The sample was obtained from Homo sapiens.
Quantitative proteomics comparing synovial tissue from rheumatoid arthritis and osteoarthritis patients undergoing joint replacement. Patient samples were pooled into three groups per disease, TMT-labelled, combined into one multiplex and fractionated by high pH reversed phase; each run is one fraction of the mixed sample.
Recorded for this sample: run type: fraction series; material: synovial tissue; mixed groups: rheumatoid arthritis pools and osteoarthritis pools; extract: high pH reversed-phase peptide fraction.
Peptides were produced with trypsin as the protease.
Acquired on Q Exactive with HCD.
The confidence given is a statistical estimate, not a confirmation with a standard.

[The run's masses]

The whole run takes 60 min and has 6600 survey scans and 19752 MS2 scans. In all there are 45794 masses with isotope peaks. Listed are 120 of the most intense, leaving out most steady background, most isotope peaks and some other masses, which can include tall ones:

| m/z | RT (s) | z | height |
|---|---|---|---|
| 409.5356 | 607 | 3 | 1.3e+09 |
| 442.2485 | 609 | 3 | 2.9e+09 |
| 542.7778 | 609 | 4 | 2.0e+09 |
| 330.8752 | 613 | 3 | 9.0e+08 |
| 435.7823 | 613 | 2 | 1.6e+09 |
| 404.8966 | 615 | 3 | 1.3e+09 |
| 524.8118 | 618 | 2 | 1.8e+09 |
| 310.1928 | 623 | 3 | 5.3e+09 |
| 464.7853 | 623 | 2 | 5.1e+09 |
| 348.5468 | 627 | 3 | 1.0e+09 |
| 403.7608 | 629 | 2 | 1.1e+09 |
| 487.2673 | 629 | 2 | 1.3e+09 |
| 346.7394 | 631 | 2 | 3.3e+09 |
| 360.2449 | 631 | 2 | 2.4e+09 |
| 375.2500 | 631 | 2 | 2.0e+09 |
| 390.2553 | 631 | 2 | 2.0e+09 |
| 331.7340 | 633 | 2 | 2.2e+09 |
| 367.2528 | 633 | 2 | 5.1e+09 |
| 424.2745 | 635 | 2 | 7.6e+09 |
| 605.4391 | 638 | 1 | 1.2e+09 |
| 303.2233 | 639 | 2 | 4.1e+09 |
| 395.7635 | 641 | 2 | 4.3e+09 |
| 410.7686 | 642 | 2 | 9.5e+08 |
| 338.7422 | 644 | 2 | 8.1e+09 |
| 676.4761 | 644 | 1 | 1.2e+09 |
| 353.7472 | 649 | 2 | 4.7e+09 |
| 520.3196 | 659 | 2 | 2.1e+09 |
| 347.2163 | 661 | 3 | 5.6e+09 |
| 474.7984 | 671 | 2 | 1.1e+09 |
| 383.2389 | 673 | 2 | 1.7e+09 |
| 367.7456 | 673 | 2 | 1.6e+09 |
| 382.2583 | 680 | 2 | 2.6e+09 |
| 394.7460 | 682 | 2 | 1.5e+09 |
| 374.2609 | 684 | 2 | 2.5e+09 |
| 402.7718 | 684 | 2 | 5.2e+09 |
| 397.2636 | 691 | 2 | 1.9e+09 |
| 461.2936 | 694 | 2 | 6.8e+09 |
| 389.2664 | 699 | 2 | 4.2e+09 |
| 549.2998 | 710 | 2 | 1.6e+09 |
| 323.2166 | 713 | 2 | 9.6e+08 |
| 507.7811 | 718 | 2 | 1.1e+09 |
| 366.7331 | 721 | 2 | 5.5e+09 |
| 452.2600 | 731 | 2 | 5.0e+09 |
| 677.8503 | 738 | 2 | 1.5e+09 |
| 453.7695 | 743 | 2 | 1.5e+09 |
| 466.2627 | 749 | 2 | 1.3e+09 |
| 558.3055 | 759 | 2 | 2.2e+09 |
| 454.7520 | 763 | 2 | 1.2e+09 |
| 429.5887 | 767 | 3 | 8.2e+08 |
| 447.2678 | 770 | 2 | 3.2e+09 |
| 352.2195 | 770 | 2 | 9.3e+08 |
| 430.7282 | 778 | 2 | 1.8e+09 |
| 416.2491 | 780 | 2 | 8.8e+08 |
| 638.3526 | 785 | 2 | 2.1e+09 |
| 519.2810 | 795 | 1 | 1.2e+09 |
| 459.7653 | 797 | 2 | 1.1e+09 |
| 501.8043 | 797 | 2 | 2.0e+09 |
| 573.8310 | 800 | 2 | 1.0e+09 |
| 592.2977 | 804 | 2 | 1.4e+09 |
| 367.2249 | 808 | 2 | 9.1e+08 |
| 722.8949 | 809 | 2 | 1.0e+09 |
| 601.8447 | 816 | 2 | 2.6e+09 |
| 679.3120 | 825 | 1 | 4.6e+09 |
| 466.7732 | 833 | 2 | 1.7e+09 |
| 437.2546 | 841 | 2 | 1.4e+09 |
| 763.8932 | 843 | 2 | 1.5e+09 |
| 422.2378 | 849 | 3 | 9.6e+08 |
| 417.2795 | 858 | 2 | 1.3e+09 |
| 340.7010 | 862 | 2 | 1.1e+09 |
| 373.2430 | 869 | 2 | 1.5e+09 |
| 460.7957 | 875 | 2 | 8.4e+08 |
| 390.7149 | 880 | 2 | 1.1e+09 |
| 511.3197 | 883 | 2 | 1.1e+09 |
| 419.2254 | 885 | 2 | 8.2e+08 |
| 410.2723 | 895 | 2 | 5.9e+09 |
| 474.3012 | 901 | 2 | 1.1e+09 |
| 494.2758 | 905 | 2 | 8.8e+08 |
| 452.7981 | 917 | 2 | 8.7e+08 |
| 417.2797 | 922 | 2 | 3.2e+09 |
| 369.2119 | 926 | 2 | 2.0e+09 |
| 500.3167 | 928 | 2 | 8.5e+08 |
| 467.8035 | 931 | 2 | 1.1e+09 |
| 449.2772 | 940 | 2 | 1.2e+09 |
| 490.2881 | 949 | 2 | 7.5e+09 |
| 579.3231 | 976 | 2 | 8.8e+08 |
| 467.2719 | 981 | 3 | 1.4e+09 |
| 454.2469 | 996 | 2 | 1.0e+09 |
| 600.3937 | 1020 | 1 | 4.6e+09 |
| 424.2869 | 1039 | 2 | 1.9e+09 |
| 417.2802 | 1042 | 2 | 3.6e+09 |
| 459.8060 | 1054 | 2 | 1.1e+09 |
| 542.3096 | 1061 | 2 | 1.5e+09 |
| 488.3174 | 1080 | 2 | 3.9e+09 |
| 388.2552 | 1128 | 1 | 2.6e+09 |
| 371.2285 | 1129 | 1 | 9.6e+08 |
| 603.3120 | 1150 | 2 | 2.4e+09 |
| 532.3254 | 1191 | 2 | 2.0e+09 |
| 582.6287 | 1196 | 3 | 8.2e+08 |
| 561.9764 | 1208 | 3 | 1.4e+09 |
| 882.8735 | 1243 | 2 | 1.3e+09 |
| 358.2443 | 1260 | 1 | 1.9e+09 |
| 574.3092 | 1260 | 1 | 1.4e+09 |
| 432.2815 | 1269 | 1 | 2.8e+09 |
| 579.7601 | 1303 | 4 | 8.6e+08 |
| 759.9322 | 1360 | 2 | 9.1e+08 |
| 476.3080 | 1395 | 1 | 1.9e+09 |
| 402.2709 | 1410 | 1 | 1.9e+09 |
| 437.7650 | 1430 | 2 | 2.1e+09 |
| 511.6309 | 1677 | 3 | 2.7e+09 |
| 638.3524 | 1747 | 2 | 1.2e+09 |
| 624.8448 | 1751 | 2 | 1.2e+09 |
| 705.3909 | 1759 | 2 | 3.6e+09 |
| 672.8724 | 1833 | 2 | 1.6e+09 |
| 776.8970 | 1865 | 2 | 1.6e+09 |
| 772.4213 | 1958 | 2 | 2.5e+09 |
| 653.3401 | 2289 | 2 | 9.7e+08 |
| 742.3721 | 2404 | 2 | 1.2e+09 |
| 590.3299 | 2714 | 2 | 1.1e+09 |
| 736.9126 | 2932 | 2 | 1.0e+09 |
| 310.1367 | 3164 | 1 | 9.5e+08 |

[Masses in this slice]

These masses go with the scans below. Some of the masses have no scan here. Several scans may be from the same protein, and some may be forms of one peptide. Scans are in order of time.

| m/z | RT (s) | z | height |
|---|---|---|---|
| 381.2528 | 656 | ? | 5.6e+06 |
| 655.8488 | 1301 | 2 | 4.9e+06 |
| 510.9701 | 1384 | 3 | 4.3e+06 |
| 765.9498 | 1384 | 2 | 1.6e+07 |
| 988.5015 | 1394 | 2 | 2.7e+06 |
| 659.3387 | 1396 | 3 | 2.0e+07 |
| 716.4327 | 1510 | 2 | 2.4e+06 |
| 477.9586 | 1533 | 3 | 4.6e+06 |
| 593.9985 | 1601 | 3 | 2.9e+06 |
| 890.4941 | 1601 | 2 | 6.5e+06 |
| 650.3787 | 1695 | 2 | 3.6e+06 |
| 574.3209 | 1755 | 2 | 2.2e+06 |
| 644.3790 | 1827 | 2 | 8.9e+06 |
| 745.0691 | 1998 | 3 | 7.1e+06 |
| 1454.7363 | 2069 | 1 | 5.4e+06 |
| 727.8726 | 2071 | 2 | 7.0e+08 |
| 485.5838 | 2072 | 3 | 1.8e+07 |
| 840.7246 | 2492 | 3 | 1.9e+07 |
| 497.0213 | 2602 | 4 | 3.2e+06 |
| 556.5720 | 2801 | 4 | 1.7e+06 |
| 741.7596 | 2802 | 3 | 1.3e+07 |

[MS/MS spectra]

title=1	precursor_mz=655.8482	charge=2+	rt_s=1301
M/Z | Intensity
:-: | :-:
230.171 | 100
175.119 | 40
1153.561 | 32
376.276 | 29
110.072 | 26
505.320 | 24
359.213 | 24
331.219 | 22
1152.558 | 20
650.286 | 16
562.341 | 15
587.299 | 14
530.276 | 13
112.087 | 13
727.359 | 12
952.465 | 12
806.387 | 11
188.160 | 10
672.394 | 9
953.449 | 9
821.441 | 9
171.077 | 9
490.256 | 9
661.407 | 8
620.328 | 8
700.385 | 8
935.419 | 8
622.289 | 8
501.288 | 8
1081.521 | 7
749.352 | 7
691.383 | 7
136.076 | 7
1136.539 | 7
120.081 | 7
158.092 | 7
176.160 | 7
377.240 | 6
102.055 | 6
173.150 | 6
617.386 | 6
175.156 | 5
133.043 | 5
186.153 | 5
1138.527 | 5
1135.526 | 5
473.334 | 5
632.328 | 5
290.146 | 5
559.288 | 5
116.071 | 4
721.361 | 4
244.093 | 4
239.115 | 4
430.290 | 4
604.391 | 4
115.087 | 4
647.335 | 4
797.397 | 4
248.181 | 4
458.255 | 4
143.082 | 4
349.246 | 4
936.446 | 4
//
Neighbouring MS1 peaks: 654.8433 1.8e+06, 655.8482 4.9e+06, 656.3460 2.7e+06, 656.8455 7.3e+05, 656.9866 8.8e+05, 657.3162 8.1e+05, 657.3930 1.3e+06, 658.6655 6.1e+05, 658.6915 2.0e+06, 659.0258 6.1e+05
Assignment: [+229.1629]-EMC[+57.0215]VGEK[+229.1629] [confident]
From: Peptidyl-prolyl cis-trans isomerase FKBP9 (FKBP9, O95302) (or a close relative)
Fragment ions:
m/z 230.17: intact tag
m/z 376.28: y1
m/z 505.32: y2
m/z 359.21: b1
m/z 331.22: a1
m/z 650.29: b3
m/z 562.34: y3
m/z 821.44: y5
m/z 490.26: b2
m/z 661.41: y4
m/z 935.42: b6
m/z 622.29: a3
m/z 749.35: b4
m/z 102.06: imm E
m/z 133.04: imm C(cam)
m/z 721.36: a4
m/z 647.34: p-NH3 2+

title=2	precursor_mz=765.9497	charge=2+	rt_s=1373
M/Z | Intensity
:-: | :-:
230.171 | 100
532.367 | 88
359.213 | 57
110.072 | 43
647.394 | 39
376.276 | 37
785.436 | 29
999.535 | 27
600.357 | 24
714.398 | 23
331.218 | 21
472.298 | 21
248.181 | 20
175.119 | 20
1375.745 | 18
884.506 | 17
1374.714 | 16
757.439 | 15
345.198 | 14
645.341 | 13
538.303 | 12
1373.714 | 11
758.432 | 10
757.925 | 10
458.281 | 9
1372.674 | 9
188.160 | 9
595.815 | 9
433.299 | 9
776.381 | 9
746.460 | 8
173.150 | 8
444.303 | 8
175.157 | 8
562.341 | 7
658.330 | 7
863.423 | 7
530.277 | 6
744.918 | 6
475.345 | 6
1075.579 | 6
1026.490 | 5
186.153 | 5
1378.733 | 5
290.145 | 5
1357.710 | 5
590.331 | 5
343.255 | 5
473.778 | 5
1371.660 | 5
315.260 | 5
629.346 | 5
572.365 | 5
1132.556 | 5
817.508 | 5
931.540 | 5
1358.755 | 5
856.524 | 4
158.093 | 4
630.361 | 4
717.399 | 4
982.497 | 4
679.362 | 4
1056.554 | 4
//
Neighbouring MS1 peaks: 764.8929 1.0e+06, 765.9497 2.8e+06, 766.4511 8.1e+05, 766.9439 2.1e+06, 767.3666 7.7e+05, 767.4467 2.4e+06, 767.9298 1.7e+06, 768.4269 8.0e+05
Assignment: [+229.1629]-EIQNAVN[+0.9840]GVK[+229.1629] [confident]
From: Clusterin (CLU, P10909)
Fragment ions:
m/z 230.17: intact tag
m/z 532.37: y3
m/z 359.21: b1
m/z 647.39: y4
m/z 376.28: y1
m/z 785.44: b5
m/z 999.54: b7
m/z 600.36: b3
m/z 714.40: b4
m/z 331.22: a1
m/z 472.30: b2
m/z 884.51: b6
m/z 757.44: p-NH3 2+
m/z 746.46: y5
m/z 444.30: a2
m/z 475.35: y2
m/z 572.37: a3
m/z 931.54: y7
m/z 630.36: y4-NH3
m/z 982.50: b7-NH3
m/z 1056.55: b8

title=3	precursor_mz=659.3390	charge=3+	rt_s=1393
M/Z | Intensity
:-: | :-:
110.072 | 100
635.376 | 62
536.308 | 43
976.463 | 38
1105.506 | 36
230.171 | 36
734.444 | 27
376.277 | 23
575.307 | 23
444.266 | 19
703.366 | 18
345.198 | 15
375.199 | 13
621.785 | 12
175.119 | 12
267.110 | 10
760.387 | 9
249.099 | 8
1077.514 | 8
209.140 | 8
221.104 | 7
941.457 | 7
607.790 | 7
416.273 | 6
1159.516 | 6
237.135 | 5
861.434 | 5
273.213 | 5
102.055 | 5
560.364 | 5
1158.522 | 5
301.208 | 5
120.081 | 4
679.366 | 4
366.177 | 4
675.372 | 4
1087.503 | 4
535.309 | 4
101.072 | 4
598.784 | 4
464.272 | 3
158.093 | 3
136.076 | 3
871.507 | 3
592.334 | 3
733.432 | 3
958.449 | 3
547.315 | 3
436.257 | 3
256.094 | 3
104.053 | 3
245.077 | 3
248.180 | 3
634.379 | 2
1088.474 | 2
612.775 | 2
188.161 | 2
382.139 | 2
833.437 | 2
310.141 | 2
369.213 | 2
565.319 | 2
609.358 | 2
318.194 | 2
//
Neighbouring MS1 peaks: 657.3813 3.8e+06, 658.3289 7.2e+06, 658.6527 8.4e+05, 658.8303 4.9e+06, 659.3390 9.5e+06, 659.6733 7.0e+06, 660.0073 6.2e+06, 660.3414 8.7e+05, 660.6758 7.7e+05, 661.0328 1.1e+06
Assignment: [+229.1629]-DVMQGTDEHVVC[+57.0215]K[+229.1629] [confident]
From: Immunoglobulin heavy constant mu (IGHM, P01871)
Fragment ions:
m/z 110.07: imm H
m/z 635.38: y3
m/z 536.31: y2
m/z 976.46: b7
m/z 1105.51: b8
m/z 230.17: intact tag
m/z 734.44: y4
m/z 376.28: y1
m/z 575.31: b3
m/z 444.27: b2
m/z 703.37: b4
m/z 345.20: b1
m/z 621.79: b9 2+
m/z 267.11: int EH
m/z 760.39: b5
m/z 249.10: int EH-H2O
m/z 1077.51: a8
m/z 209.14: int HV-CO
m/z 416.27: a2
m/z 237.14: int HV
m/z 861.43: b6
m/z 102.06: imm E
m/z 366.18: int EHV
m/z 675.37: a4
m/z 1087.50: b8-H2O
m/z 101.07: imm Q
m/z 871.51: y5
m/z 958.45: b7-H2O
m/z 547.32: a3
m/z 436.26: y5 2+
m/z 104.05: imm M
m/z 245.08: int DE
m/z 1088.47: b8-NH3
m/z 612.78: b9-H2O 2+
m/z 382.14: int DEH
m/z 833.44: a6
m/z 318.19: y3 2+

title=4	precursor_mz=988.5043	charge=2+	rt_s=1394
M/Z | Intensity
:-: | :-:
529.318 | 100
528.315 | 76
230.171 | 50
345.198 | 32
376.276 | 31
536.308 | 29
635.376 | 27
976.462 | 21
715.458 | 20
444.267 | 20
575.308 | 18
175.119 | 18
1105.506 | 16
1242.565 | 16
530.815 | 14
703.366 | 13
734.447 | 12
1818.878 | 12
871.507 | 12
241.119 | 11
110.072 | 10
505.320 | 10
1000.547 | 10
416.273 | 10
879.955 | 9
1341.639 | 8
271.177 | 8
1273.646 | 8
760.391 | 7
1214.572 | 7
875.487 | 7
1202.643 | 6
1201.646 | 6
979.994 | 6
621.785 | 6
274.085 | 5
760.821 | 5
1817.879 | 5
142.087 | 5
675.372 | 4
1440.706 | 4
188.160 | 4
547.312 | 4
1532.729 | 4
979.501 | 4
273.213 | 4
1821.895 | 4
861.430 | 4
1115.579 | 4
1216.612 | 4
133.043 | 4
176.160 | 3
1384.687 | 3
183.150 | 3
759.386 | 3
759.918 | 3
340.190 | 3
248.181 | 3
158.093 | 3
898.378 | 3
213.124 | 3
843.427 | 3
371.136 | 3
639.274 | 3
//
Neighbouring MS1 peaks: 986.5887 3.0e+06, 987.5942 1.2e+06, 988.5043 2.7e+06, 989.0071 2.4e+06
The same neutral mass as scan 3, in a different charge state and at about the same time. The peaks in common include scan 3's b7, b8, b9 2+, y1, y2, y3, y4 and y5.
Assignment: [+229.1629]-DVMQGTDEHVVC[+57.0215]K[+229.1629] [confident]
From: Immunoglobulin heavy constant mu (IGHM, P01871)
Fragment ions:
m/z 230.17: intact tag
m/z 345.20: b1
m/z 376.28: y1
m/z 536.31: y2
m/z 635.38: y3
m/z 976.46: b7
m/z 444.27: b2
m/z 575.31: b3
m/z 1105.51: b8
m/z 1242.57: b9
m/z 703.37: b4
m/z 734.45: y4
m/z 871.51: y5
m/z 110.07: imm H
m/z 1000.55: y6
m/z 416.27: a2
m/z 1341.64: b10
m/z 1273.65: y9
m/z 760.39: b5
m/z 1214.57: a9
m/z 979.99: p-NH3 2+
m/z 621.79: b9 2+
m/z 675.37: a4
m/z 1440.71: b11
m/z 547.31: a3
m/z 979.50: p-H2O 2+
m/z 861.43: b6
m/z 1115.58: y7
m/z 1216.61: y8
m/z 133.04: imm C(cam)
m/z 1384.69: y10-NH3
m/z 843.43: b6-H2O

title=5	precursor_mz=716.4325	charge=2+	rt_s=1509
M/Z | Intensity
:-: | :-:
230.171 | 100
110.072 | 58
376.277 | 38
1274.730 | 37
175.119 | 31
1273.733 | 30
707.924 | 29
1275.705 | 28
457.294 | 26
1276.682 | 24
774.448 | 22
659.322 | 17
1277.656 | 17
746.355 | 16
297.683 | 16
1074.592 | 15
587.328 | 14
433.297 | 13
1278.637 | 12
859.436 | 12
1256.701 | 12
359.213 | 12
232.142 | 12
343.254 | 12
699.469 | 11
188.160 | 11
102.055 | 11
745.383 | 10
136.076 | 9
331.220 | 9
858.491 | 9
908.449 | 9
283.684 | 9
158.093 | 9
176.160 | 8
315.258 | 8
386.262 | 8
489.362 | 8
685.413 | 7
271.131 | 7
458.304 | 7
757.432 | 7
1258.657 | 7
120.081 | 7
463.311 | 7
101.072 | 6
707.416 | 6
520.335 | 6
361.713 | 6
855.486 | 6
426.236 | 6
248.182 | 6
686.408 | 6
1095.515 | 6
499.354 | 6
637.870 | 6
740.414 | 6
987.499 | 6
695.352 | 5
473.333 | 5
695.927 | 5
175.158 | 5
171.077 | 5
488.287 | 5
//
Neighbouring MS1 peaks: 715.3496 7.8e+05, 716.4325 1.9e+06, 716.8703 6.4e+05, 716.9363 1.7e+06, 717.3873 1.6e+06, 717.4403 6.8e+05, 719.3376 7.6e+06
Assignment: [+229.1629]-LREEIEGK[+229.1629] [fairly confident]
From: Periostin (POSTN, Q15063)
Fragment ions:
m/z 230.17: intact tag
m/z 376.28: y1
m/z 707.92: p-NH3 2+
m/z 433.30: y2
m/z 343.25: b1
m/z 102.06: imm E
m/z 315.26: a1
m/z 757.43: b4
m/z 707.42: p-H2O 2+
m/z 499.35: b2
m/z 740.41: b4-NH3

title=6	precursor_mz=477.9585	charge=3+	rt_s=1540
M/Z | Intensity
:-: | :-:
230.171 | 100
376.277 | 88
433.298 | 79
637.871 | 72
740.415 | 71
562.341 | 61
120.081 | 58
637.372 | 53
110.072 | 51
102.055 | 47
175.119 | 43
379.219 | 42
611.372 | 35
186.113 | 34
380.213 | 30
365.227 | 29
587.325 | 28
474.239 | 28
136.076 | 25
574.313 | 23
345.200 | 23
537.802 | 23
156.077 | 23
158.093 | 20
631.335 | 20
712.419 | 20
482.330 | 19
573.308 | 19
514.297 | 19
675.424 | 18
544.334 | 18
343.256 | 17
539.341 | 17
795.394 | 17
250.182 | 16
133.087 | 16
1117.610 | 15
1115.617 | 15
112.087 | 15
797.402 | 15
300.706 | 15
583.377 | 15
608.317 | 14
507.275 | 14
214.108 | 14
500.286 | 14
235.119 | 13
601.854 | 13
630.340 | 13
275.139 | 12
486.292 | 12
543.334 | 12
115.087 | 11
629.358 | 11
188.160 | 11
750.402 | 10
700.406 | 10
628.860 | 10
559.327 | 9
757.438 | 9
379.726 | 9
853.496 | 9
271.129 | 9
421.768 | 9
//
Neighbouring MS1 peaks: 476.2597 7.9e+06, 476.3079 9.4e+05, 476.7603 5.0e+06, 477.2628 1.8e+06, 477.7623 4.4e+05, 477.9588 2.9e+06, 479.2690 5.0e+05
The same neutral mass as scan 5, at another charge. Recurring here: that scan's b1, b4, y1 and y2.
Assignment: [+229.1629]-LREEIEGK[+229.1629] [confident]
From: Periostin (POSTN, Q15063)
Fragment ions:
m/z 230.17: intact tag
m/z 376.28: y1
m/z 433.30: y2
m/z 740.42: b4-NH3
m/z 562.34: y3
m/z 102.06: imm E
m/z 611.37: b3-NH3
m/z 482.33: b2-NH3
m/z 675.42: y4
m/z 544.33: y3-H2O
m/z 343.26: b1
m/z 250.18: b2 2+
m/z 112.09: imm R-NH3
m/z 500.29: b6 2+
m/z 757.44: b4
m/z 853.50: b5-NH3

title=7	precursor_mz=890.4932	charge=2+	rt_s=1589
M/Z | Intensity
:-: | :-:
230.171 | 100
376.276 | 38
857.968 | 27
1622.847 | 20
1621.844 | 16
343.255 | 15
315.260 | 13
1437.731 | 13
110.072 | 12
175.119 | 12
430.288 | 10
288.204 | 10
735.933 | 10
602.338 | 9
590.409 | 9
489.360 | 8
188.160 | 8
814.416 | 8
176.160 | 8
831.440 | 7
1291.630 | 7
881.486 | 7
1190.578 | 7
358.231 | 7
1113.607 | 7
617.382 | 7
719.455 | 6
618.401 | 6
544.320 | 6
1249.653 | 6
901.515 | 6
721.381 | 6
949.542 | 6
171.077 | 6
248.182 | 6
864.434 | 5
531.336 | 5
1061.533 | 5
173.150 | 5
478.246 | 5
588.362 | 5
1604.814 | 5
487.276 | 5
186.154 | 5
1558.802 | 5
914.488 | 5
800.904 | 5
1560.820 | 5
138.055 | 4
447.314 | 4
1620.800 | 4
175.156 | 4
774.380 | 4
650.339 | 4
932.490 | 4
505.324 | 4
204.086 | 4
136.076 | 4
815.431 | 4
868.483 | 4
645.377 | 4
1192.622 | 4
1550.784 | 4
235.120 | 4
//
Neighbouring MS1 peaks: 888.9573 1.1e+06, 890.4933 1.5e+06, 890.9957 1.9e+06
Assignment: [+229.1629]-ISTGGGETEETLK[+229.1629] [confident]
From: Periostin (POSTN, Q15063)
Fragment ions:
m/z 230.17: intact tag
m/z 376.28: y1
m/z 343.26: b1
m/z 315.26: a1
m/z 1437.73: y12
m/z 430.29: b2
m/z 590.41: y3
m/z 489.36: y2
m/z 831.44: b7
m/z 1291.63: b11
m/z 881.49: p-H2O 2+
m/z 1190.58: b10
m/z 617.38: a5
m/z 719.46: y4
m/z 1249.65: y10
m/z 949.54: y6
m/z 531.34: b3
m/z 1061.53: b9
m/z 588.36: b4
m/z 914.49: b8-H2O
m/z 932.49: b8
m/z 645.38: b5
m/z 1192.62: y9

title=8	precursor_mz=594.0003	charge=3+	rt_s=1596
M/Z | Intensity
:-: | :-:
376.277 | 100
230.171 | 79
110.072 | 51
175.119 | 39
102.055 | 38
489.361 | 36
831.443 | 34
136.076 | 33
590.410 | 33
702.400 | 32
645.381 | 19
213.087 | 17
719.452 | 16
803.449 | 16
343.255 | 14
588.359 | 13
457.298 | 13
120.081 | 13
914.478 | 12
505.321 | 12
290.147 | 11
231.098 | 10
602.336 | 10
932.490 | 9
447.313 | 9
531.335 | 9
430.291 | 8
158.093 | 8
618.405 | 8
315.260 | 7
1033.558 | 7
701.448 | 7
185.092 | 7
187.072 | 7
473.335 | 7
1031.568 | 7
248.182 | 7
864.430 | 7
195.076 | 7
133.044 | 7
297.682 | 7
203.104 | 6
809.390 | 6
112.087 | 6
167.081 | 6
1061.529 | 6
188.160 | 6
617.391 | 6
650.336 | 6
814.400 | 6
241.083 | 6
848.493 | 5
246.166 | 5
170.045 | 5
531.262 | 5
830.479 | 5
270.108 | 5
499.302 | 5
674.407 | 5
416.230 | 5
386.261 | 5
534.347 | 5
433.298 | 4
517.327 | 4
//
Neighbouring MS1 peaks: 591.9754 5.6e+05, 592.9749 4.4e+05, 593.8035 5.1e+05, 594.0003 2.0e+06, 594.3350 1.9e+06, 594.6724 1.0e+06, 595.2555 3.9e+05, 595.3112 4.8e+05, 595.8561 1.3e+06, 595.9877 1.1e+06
Same neutral mass as scan 7, in a different charge state and at about the same time. Shared peaks include that scan's b5, b7, b8, b9, y1, y2, y3 and y4.
Assignment: [+229.1629]-ISTGGGETEETLK[+229.1629] [confident]
From: Periostin (POSTN, Q15063)
Fragment ions:
m/z 376.28: y1
m/z 230.17: intact tag
m/z 102.06: imm E
m/z 489.36: y2
m/z 831.44: b7
m/z 590.41: y3
m/z 702.40: b6
m/z 645.38: b5
m/z 213.09: int ET-H2O
m/z 719.45: y4
m/z 803.45: a7
m/z 343.26: b1
m/z 588.36: b4
m/z 914.48: b8-H2O
m/z 231.10: int ET
m/z 932.49: b8
m/z 531.34: b3
m/z 430.29: b2
m/z 315.26: a1
m/z 701.45: y4-H2O
m/z 187.07: int GE
m/z 203.10: int ET-CO
m/z 1061.53: b9
m/z 848.49: y5
m/z 830.48: y5-H2O
m/z 674.41: a6

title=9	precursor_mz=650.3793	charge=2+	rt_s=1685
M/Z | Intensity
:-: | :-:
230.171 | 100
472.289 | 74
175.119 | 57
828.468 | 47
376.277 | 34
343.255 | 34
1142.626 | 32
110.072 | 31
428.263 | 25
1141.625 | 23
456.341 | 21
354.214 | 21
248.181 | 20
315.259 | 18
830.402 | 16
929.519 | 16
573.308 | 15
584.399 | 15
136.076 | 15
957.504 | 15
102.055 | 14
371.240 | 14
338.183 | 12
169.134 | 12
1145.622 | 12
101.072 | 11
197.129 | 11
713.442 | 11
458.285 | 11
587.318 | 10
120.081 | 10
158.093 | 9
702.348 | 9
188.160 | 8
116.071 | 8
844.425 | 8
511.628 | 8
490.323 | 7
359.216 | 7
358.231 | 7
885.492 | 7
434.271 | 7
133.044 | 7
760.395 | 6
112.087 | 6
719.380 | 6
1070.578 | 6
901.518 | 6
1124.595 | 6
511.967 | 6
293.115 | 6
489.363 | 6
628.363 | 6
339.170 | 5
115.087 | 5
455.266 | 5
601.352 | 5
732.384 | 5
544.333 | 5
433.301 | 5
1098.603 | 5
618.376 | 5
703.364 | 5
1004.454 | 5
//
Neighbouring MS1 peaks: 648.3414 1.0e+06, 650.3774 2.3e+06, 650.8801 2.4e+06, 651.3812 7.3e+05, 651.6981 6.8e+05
Assignment: [+229.1629]-LLQEDTPVR [confident]
From: a variant or close relative of Periostin (POSTN, Q15063)
Fragment ions:
m/z 230.17: intact tag
m/z 472.29: y4
m/z 175.12: y1
m/z 828.47: b5
m/z 343.26: b1
m/z 456.34: b2
m/z 354.21: y3-NH3
m/z 315.26: a1
m/z 929.52: b6
m/z 584.40: b3
m/z 957.50: y8
m/z 102.06: imm E
m/z 371.24: y3
m/z 101.07: imm Q
m/z 713.44: b4
m/z 587.32: y5
m/z 158.09: y1-NH3
m/z 844.43: y7
m/z 112.09: imm R-NH3
m/z 901.52: a6
m/z 455.27: y4-NH3

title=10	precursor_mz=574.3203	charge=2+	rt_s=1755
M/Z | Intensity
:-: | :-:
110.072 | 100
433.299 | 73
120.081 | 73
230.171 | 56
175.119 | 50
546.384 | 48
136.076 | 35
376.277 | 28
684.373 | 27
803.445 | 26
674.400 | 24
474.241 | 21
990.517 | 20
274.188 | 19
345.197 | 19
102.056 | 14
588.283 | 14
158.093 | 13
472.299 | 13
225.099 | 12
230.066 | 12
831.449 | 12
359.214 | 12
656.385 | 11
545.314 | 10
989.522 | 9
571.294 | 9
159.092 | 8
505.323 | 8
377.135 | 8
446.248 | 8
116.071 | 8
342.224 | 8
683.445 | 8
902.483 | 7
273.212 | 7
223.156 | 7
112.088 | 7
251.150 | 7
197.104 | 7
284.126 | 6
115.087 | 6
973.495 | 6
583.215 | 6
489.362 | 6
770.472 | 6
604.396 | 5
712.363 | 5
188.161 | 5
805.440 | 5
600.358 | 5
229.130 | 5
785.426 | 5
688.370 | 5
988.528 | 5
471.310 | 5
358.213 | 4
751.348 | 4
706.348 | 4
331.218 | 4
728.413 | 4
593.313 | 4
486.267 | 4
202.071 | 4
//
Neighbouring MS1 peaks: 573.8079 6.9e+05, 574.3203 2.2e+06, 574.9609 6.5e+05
Assignment: [+229.1629]-DEPLFAAR [confident]
From: Inositol 1,4,5-trisphosphate-gated calcium channel ITPR2 (ITPR2, Q14571)
Fragment ions:
m/z 120.08: imm F
m/z 230.17: intact tag
m/z 175.12: y1
m/z 684.37: b4
m/z 803.45: y7
m/z 674.40: y6
m/z 474.24: b2
m/z 345.20: b1
m/z 102.06: imm E
m/z 158.09: y1-NH3
m/z 831.45: b5
m/z 656.39: a4
m/z 571.29: b3
m/z 446.25: a2
m/z 902.48: b6
m/z 112.09: imm R-NH3
m/z 229.13: y2-NH3
m/z 785.43: y7-H2O
m/z 358.21: int PLF

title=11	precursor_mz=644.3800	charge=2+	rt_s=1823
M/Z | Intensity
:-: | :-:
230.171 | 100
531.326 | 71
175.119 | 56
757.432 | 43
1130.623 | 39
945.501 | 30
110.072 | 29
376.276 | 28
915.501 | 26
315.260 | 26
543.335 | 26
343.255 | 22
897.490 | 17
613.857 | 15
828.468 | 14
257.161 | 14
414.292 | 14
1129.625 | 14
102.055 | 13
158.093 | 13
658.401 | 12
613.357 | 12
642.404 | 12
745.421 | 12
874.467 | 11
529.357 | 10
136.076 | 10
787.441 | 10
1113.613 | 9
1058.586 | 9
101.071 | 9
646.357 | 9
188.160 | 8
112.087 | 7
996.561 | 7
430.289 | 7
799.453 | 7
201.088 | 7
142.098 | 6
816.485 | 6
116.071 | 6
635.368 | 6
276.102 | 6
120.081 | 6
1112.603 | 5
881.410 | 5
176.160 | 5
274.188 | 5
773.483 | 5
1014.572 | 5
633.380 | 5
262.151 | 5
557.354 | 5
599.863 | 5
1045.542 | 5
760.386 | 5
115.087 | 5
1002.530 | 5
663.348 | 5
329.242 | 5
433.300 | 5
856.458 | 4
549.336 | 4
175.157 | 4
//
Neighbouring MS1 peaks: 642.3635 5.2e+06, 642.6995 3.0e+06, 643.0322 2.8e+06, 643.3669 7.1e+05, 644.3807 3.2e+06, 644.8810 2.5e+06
Assignment: [+229.1629]-IAEVDASVVR [confident]
From: Cytochrome b-c1 complex subunit 1, mitochondrial (UQCRC1, P31930)
Fragment ions:
m/z 230.17: intact tag
m/z 531.33: y5
m/z 175.12: y1
m/z 757.43: b5
m/z 945.50: y9
m/z 915.50: b7
m/z 315.26: a1
m/z 543.34: b3
m/z 343.26: b1
m/z 897.49: b7-H2O
m/z 828.47: b6
m/z 257.16: y2-NH3
m/z 414.29: b2
m/z 102.06: imm E
m/z 158.09: y1-NH3
m/z 642.40: b4
m/z 745.42: y7
m/z 874.47: y8
m/z 646.36: y6
m/z 112.09: imm R-NH3
m/z 996.56: b8-H2O
m/z 201.09: int AE
m/z 635.37: p-H2O 2+
m/z 274.19: y2
m/z 1014.57: b8
m/z 856.46: y8-H2O

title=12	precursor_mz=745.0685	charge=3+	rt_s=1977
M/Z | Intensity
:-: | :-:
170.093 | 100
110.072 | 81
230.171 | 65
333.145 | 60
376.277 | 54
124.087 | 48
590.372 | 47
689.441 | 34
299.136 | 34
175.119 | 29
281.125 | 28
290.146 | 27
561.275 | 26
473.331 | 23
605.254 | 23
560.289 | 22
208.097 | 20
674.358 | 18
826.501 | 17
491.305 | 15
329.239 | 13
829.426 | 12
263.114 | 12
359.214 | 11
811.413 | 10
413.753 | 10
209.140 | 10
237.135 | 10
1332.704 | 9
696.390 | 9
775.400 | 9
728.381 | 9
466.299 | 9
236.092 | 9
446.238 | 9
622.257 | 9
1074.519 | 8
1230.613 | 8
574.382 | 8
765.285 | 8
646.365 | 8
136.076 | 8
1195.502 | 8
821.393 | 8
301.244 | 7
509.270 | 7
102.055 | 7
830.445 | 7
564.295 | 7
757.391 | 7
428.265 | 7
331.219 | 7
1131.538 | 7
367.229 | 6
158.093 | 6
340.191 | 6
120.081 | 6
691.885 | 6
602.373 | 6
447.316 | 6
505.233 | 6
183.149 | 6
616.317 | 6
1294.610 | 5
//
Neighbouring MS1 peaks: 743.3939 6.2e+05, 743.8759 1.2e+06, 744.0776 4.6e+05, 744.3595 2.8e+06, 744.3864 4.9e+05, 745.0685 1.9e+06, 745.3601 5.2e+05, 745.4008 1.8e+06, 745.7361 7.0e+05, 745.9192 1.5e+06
Assignment: [+229.1629]-ESDIM[+15.9949]TTN[+0.9840]GVIHVVDK[+229.1629] [fairly confident]
From: Periostin (POSTN, Q15063)
Fragment ions:
m/z 110.07: imm H
m/z 230.17: intact tag
m/z 376.28: y1
m/z 590.37: y3
m/z 689.44: y4
m/z 561.28: b3
m/z 674.36: b4
m/z 826.50: y5
m/z 491.31: y2
m/z 359.21: b1
m/z 413.75: y5 2+
m/z 1074.52: b8-CH4SO
m/z 1230.61: b10-CH4SO
m/z 646.37: a4
m/z 821.39: b5
m/z 102.06: imm E
m/z 757.39: b5-CH4SO
m/z 331.22: a1
m/z 1131.54: b9-CH4SO
m/z 1294.61: b10

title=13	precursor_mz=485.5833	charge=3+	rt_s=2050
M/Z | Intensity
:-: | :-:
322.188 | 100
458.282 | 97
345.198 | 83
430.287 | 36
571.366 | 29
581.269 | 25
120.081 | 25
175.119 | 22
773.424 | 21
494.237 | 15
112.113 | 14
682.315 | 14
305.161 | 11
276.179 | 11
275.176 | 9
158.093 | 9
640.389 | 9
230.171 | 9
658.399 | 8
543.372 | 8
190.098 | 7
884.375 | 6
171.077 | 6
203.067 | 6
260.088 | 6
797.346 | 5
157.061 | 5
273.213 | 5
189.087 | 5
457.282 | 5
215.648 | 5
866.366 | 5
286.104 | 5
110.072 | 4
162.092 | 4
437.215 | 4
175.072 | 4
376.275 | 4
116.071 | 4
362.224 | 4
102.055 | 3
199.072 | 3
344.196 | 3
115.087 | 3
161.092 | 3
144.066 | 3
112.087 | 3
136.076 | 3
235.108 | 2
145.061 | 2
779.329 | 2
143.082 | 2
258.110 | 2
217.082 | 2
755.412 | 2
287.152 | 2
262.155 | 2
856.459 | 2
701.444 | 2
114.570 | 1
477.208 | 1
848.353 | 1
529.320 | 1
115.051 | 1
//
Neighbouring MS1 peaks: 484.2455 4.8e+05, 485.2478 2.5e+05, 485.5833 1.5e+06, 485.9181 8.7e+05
Assignment: [+229.1629]-DIISDTSGDFR [confident]
From: Annexin A2 (ANXA2, P07355) (or a close relative)
Fragment ions:
m/z 322.19: y2
m/z 458.28: b2
m/z 345.20: b1
m/z 430.29: a2
m/z 571.37: b3
m/z 581.27: y5
m/z 120.08: imm F
m/z 175.12: y1
m/z 773.42: b5
m/z 494.24: y4
m/z 682.32: y6
m/z 305.16: y2-NH3
m/z 158.09: y1-NH3
m/z 640.39: b4-H2O
m/z 230.17: intact tag
m/z 658.40: b4
m/z 543.37: a3
m/z 884.38: y8
m/z 171.08: int TS-H2O
m/z 203.07: int SD
m/z 260.09: int SGD
m/z 797.35: y7
m/z 189.09: int TS
m/z 866.37: y8-H2O
m/z 437.22: y3
m/z 175.07: int SD-CO
m/z 199.07: int DT-H2O
m/z 161.09: int TS-CO
m/z 112.09: imm R-NH3
m/z 145.06: int SG
m/z 779.33: y7-H2O
m/z 217.08: int DT
m/z 755.41: b5-H2O
m/z 856.46: b6-H2O
m/z 477.21: y4-NH3

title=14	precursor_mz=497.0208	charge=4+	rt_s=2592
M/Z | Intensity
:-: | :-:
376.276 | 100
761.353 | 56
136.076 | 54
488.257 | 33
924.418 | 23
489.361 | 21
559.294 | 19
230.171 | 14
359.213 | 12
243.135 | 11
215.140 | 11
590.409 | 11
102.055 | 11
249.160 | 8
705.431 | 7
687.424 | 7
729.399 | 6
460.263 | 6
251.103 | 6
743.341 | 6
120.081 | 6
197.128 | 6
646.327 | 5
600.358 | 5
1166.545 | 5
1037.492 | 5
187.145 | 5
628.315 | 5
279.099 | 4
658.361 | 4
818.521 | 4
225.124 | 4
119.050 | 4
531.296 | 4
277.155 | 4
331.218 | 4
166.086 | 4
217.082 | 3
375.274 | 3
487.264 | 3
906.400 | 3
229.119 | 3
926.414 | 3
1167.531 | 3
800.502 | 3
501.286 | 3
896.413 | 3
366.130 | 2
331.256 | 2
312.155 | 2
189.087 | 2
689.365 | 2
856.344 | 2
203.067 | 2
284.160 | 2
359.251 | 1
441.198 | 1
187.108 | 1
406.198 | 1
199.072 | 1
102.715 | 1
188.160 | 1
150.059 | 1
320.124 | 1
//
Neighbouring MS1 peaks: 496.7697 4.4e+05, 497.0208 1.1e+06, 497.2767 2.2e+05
Assignment: [+229.1629]-EEASDYLELDTIK[+229.1629] at M+1 [confident]
From: Endoplasmin (HSP90B1, P14625)
Fragment ions:
m/z 376.28: y1
m/z 761.35: b5
m/z 136.08: imm Y
m/z 488.26: b2
m/z 924.42: b6
m/z 489.36: y2
m/z 559.29: b3
m/z 230.17: intact tag
m/z 359.21: b1
m/z 243.14: int LE
m/z 215.14: int TI
m/z 590.41: y3
m/z 102.06: imm E
m/z 249.16: int YL-CO
m/z 705.43: y4
m/z 687.42: y4-H2O
m/z 460.26: a2
m/z 251.10: int DY-CO
m/z 743.34: b5-H2O
m/z 197.13: int TI-H2O
m/z 646.33: b4
m/z 1166.55: b8
m/z 1037.49: b7
m/z 187.15: int TI-CO
m/z 628.32: b4-H2O
m/z 279.10: int DY
m/z 818.52: y5
m/z 225.12: int LE-H2O
m/z 531.30: a3
m/z 277.16: int YL
m/z 331.22: a1
m/z 217.08: int DT
m/z 906.40: b6-H2O
m/z 229.12: int LD
m/z 800.50: y5-H2O
m/z 366.13: int SDY
m/z 189.09: int DT-CO
m/z 203.07: int SD
m/z 359.25: y1-NH3
m/z 406.20: int YLE
m/z 199.07: int DT-H2O

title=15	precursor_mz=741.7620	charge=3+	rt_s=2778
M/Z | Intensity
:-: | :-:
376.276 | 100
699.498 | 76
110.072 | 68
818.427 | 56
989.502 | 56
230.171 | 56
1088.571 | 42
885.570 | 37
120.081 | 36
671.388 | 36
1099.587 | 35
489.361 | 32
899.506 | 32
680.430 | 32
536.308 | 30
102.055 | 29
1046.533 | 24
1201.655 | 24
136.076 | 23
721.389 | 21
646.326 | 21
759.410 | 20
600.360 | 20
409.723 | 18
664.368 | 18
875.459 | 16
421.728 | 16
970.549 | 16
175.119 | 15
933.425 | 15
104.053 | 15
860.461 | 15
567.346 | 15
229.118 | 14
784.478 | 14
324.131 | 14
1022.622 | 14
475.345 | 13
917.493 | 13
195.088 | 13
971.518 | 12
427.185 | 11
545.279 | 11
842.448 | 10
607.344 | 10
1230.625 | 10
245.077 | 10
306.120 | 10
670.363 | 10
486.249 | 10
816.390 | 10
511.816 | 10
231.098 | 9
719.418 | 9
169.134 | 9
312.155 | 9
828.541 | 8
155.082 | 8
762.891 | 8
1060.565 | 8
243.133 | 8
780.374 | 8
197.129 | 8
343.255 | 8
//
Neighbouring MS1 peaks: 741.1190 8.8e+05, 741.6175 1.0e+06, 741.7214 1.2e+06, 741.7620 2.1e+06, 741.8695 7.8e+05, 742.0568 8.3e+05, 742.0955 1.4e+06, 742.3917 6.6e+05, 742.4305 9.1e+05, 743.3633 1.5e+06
Assignment: [+229.1629]-EGETITEVIHGEPIIK[+229.1629] [confident]
From: Periostin (POSTN, Q15063)
Fragment ions:
m/z 376.28: y1
m/z 699.50: y4
m/z 110.07: imm H
m/z 989.50: b7
m/z 230.17: intact tag
m/z 1088.57: b8
m/z 885.57: y6
m/z 489.36: y2
m/z 102.06: imm E
m/z 1201.66: b9
m/z 646.33: b4
m/z 759.41: b5
m/z 860.46: b6
m/z 324.13: int HGE
m/z 1022.62: y7
m/z 545.28: b3
m/z 842.45: b6-H2O
m/z 306.12: int HGE-H2O
m/z 511.82: y7 2+
m/z 828.54: y5
m/z 762.89: b12 2+
Apparently also in the isolation window: [+229.1629]-LQEALDAEMLEDEAGGGGAGPGGAC[+57.0215]K[+229.1629]/4 at m/z 741.11, with y2 536.31, b3 600.36, y3 607.34, y4 664.37, y5 721.39, b5 784.48, y7 875.46, b6 899.51, b7 970.55, b8 1099.59, b9 1230.63

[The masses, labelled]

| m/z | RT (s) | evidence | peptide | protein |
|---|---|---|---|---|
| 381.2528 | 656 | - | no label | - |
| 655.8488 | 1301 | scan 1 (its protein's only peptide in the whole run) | [+229.1629]-EMC[+57.0215]VGEK[+229.1629] | FKBP9 (or a close relative) (rests on one peptide) |
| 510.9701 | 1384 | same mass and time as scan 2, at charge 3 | [+229.1629]-EIQNAVN[+0.9840]GVK[+229.1629] | CLU |
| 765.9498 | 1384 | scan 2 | [+229.1629]-EIQNAVN[+0.9840]GVK[+229.1629] | CLU |
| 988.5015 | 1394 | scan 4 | [+229.1629]-DVMQGTDEHVVC[+57.0215]K[+229.1629] | IGHM |
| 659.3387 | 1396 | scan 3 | [+229.1629]-DVMQGTDEHVVC[+57.0215]K[+229.1629] | IGHM |
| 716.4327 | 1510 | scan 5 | [+229.1629]-LREEIEGK[+229.1629] | POSTN |
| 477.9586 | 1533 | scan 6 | [+229.1629]-LREEIEGK[+229.1629] | POSTN |
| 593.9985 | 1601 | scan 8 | [+229.1629]-ISTGGGETEETLK[+229.1629] | POSTN |
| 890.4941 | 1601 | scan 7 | [+229.1629]-ISTGGGETEETLK[+229.1629] | POSTN |
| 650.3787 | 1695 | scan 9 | [+229.1629]-LLQEDTPVR | a variant or close relative of POSTN |
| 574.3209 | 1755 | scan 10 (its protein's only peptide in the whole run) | [+229.1629]-DEPLFAAR | ITPR2 (rests on one peptide) |
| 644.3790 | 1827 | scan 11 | [+229.1629]-IAEVDASVVR | UQCRC1 |
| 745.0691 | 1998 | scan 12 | [+229.1629]-ESDIM[+15.9949]TTN[+0.9840]GVIHVVDK[+229.1629] | POSTN |
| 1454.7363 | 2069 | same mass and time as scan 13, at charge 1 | [+229.1629]-DIISDTSGDFR | ANXA2 (or a close relative) |
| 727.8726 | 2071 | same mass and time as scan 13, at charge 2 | [+229.1629]-DIISDTSGDFR | ANXA2 (or a close relative) |
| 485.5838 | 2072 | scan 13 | [+229.1629]-DIISDTSGDFR | ANXA2 (or a close relative) |
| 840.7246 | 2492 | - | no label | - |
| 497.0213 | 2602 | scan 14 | [+229.1629]-EEASDYLELDTIK[+229.1629] at M+1 | HSP90B1 |
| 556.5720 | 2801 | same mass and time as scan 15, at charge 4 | [+229.1629]-EGETITEVIHGEPIIK[+229.1629] | POSTN |
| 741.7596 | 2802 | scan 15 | [+229.1629]-EGETITEVIHGEPIIK[+229.1629] | POSTN |

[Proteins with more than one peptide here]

- Scans 5, 6, 7, 8, 9, 12 and 15: 5 peptides of Periostin (POSTN, Q15063) or of its close relatives.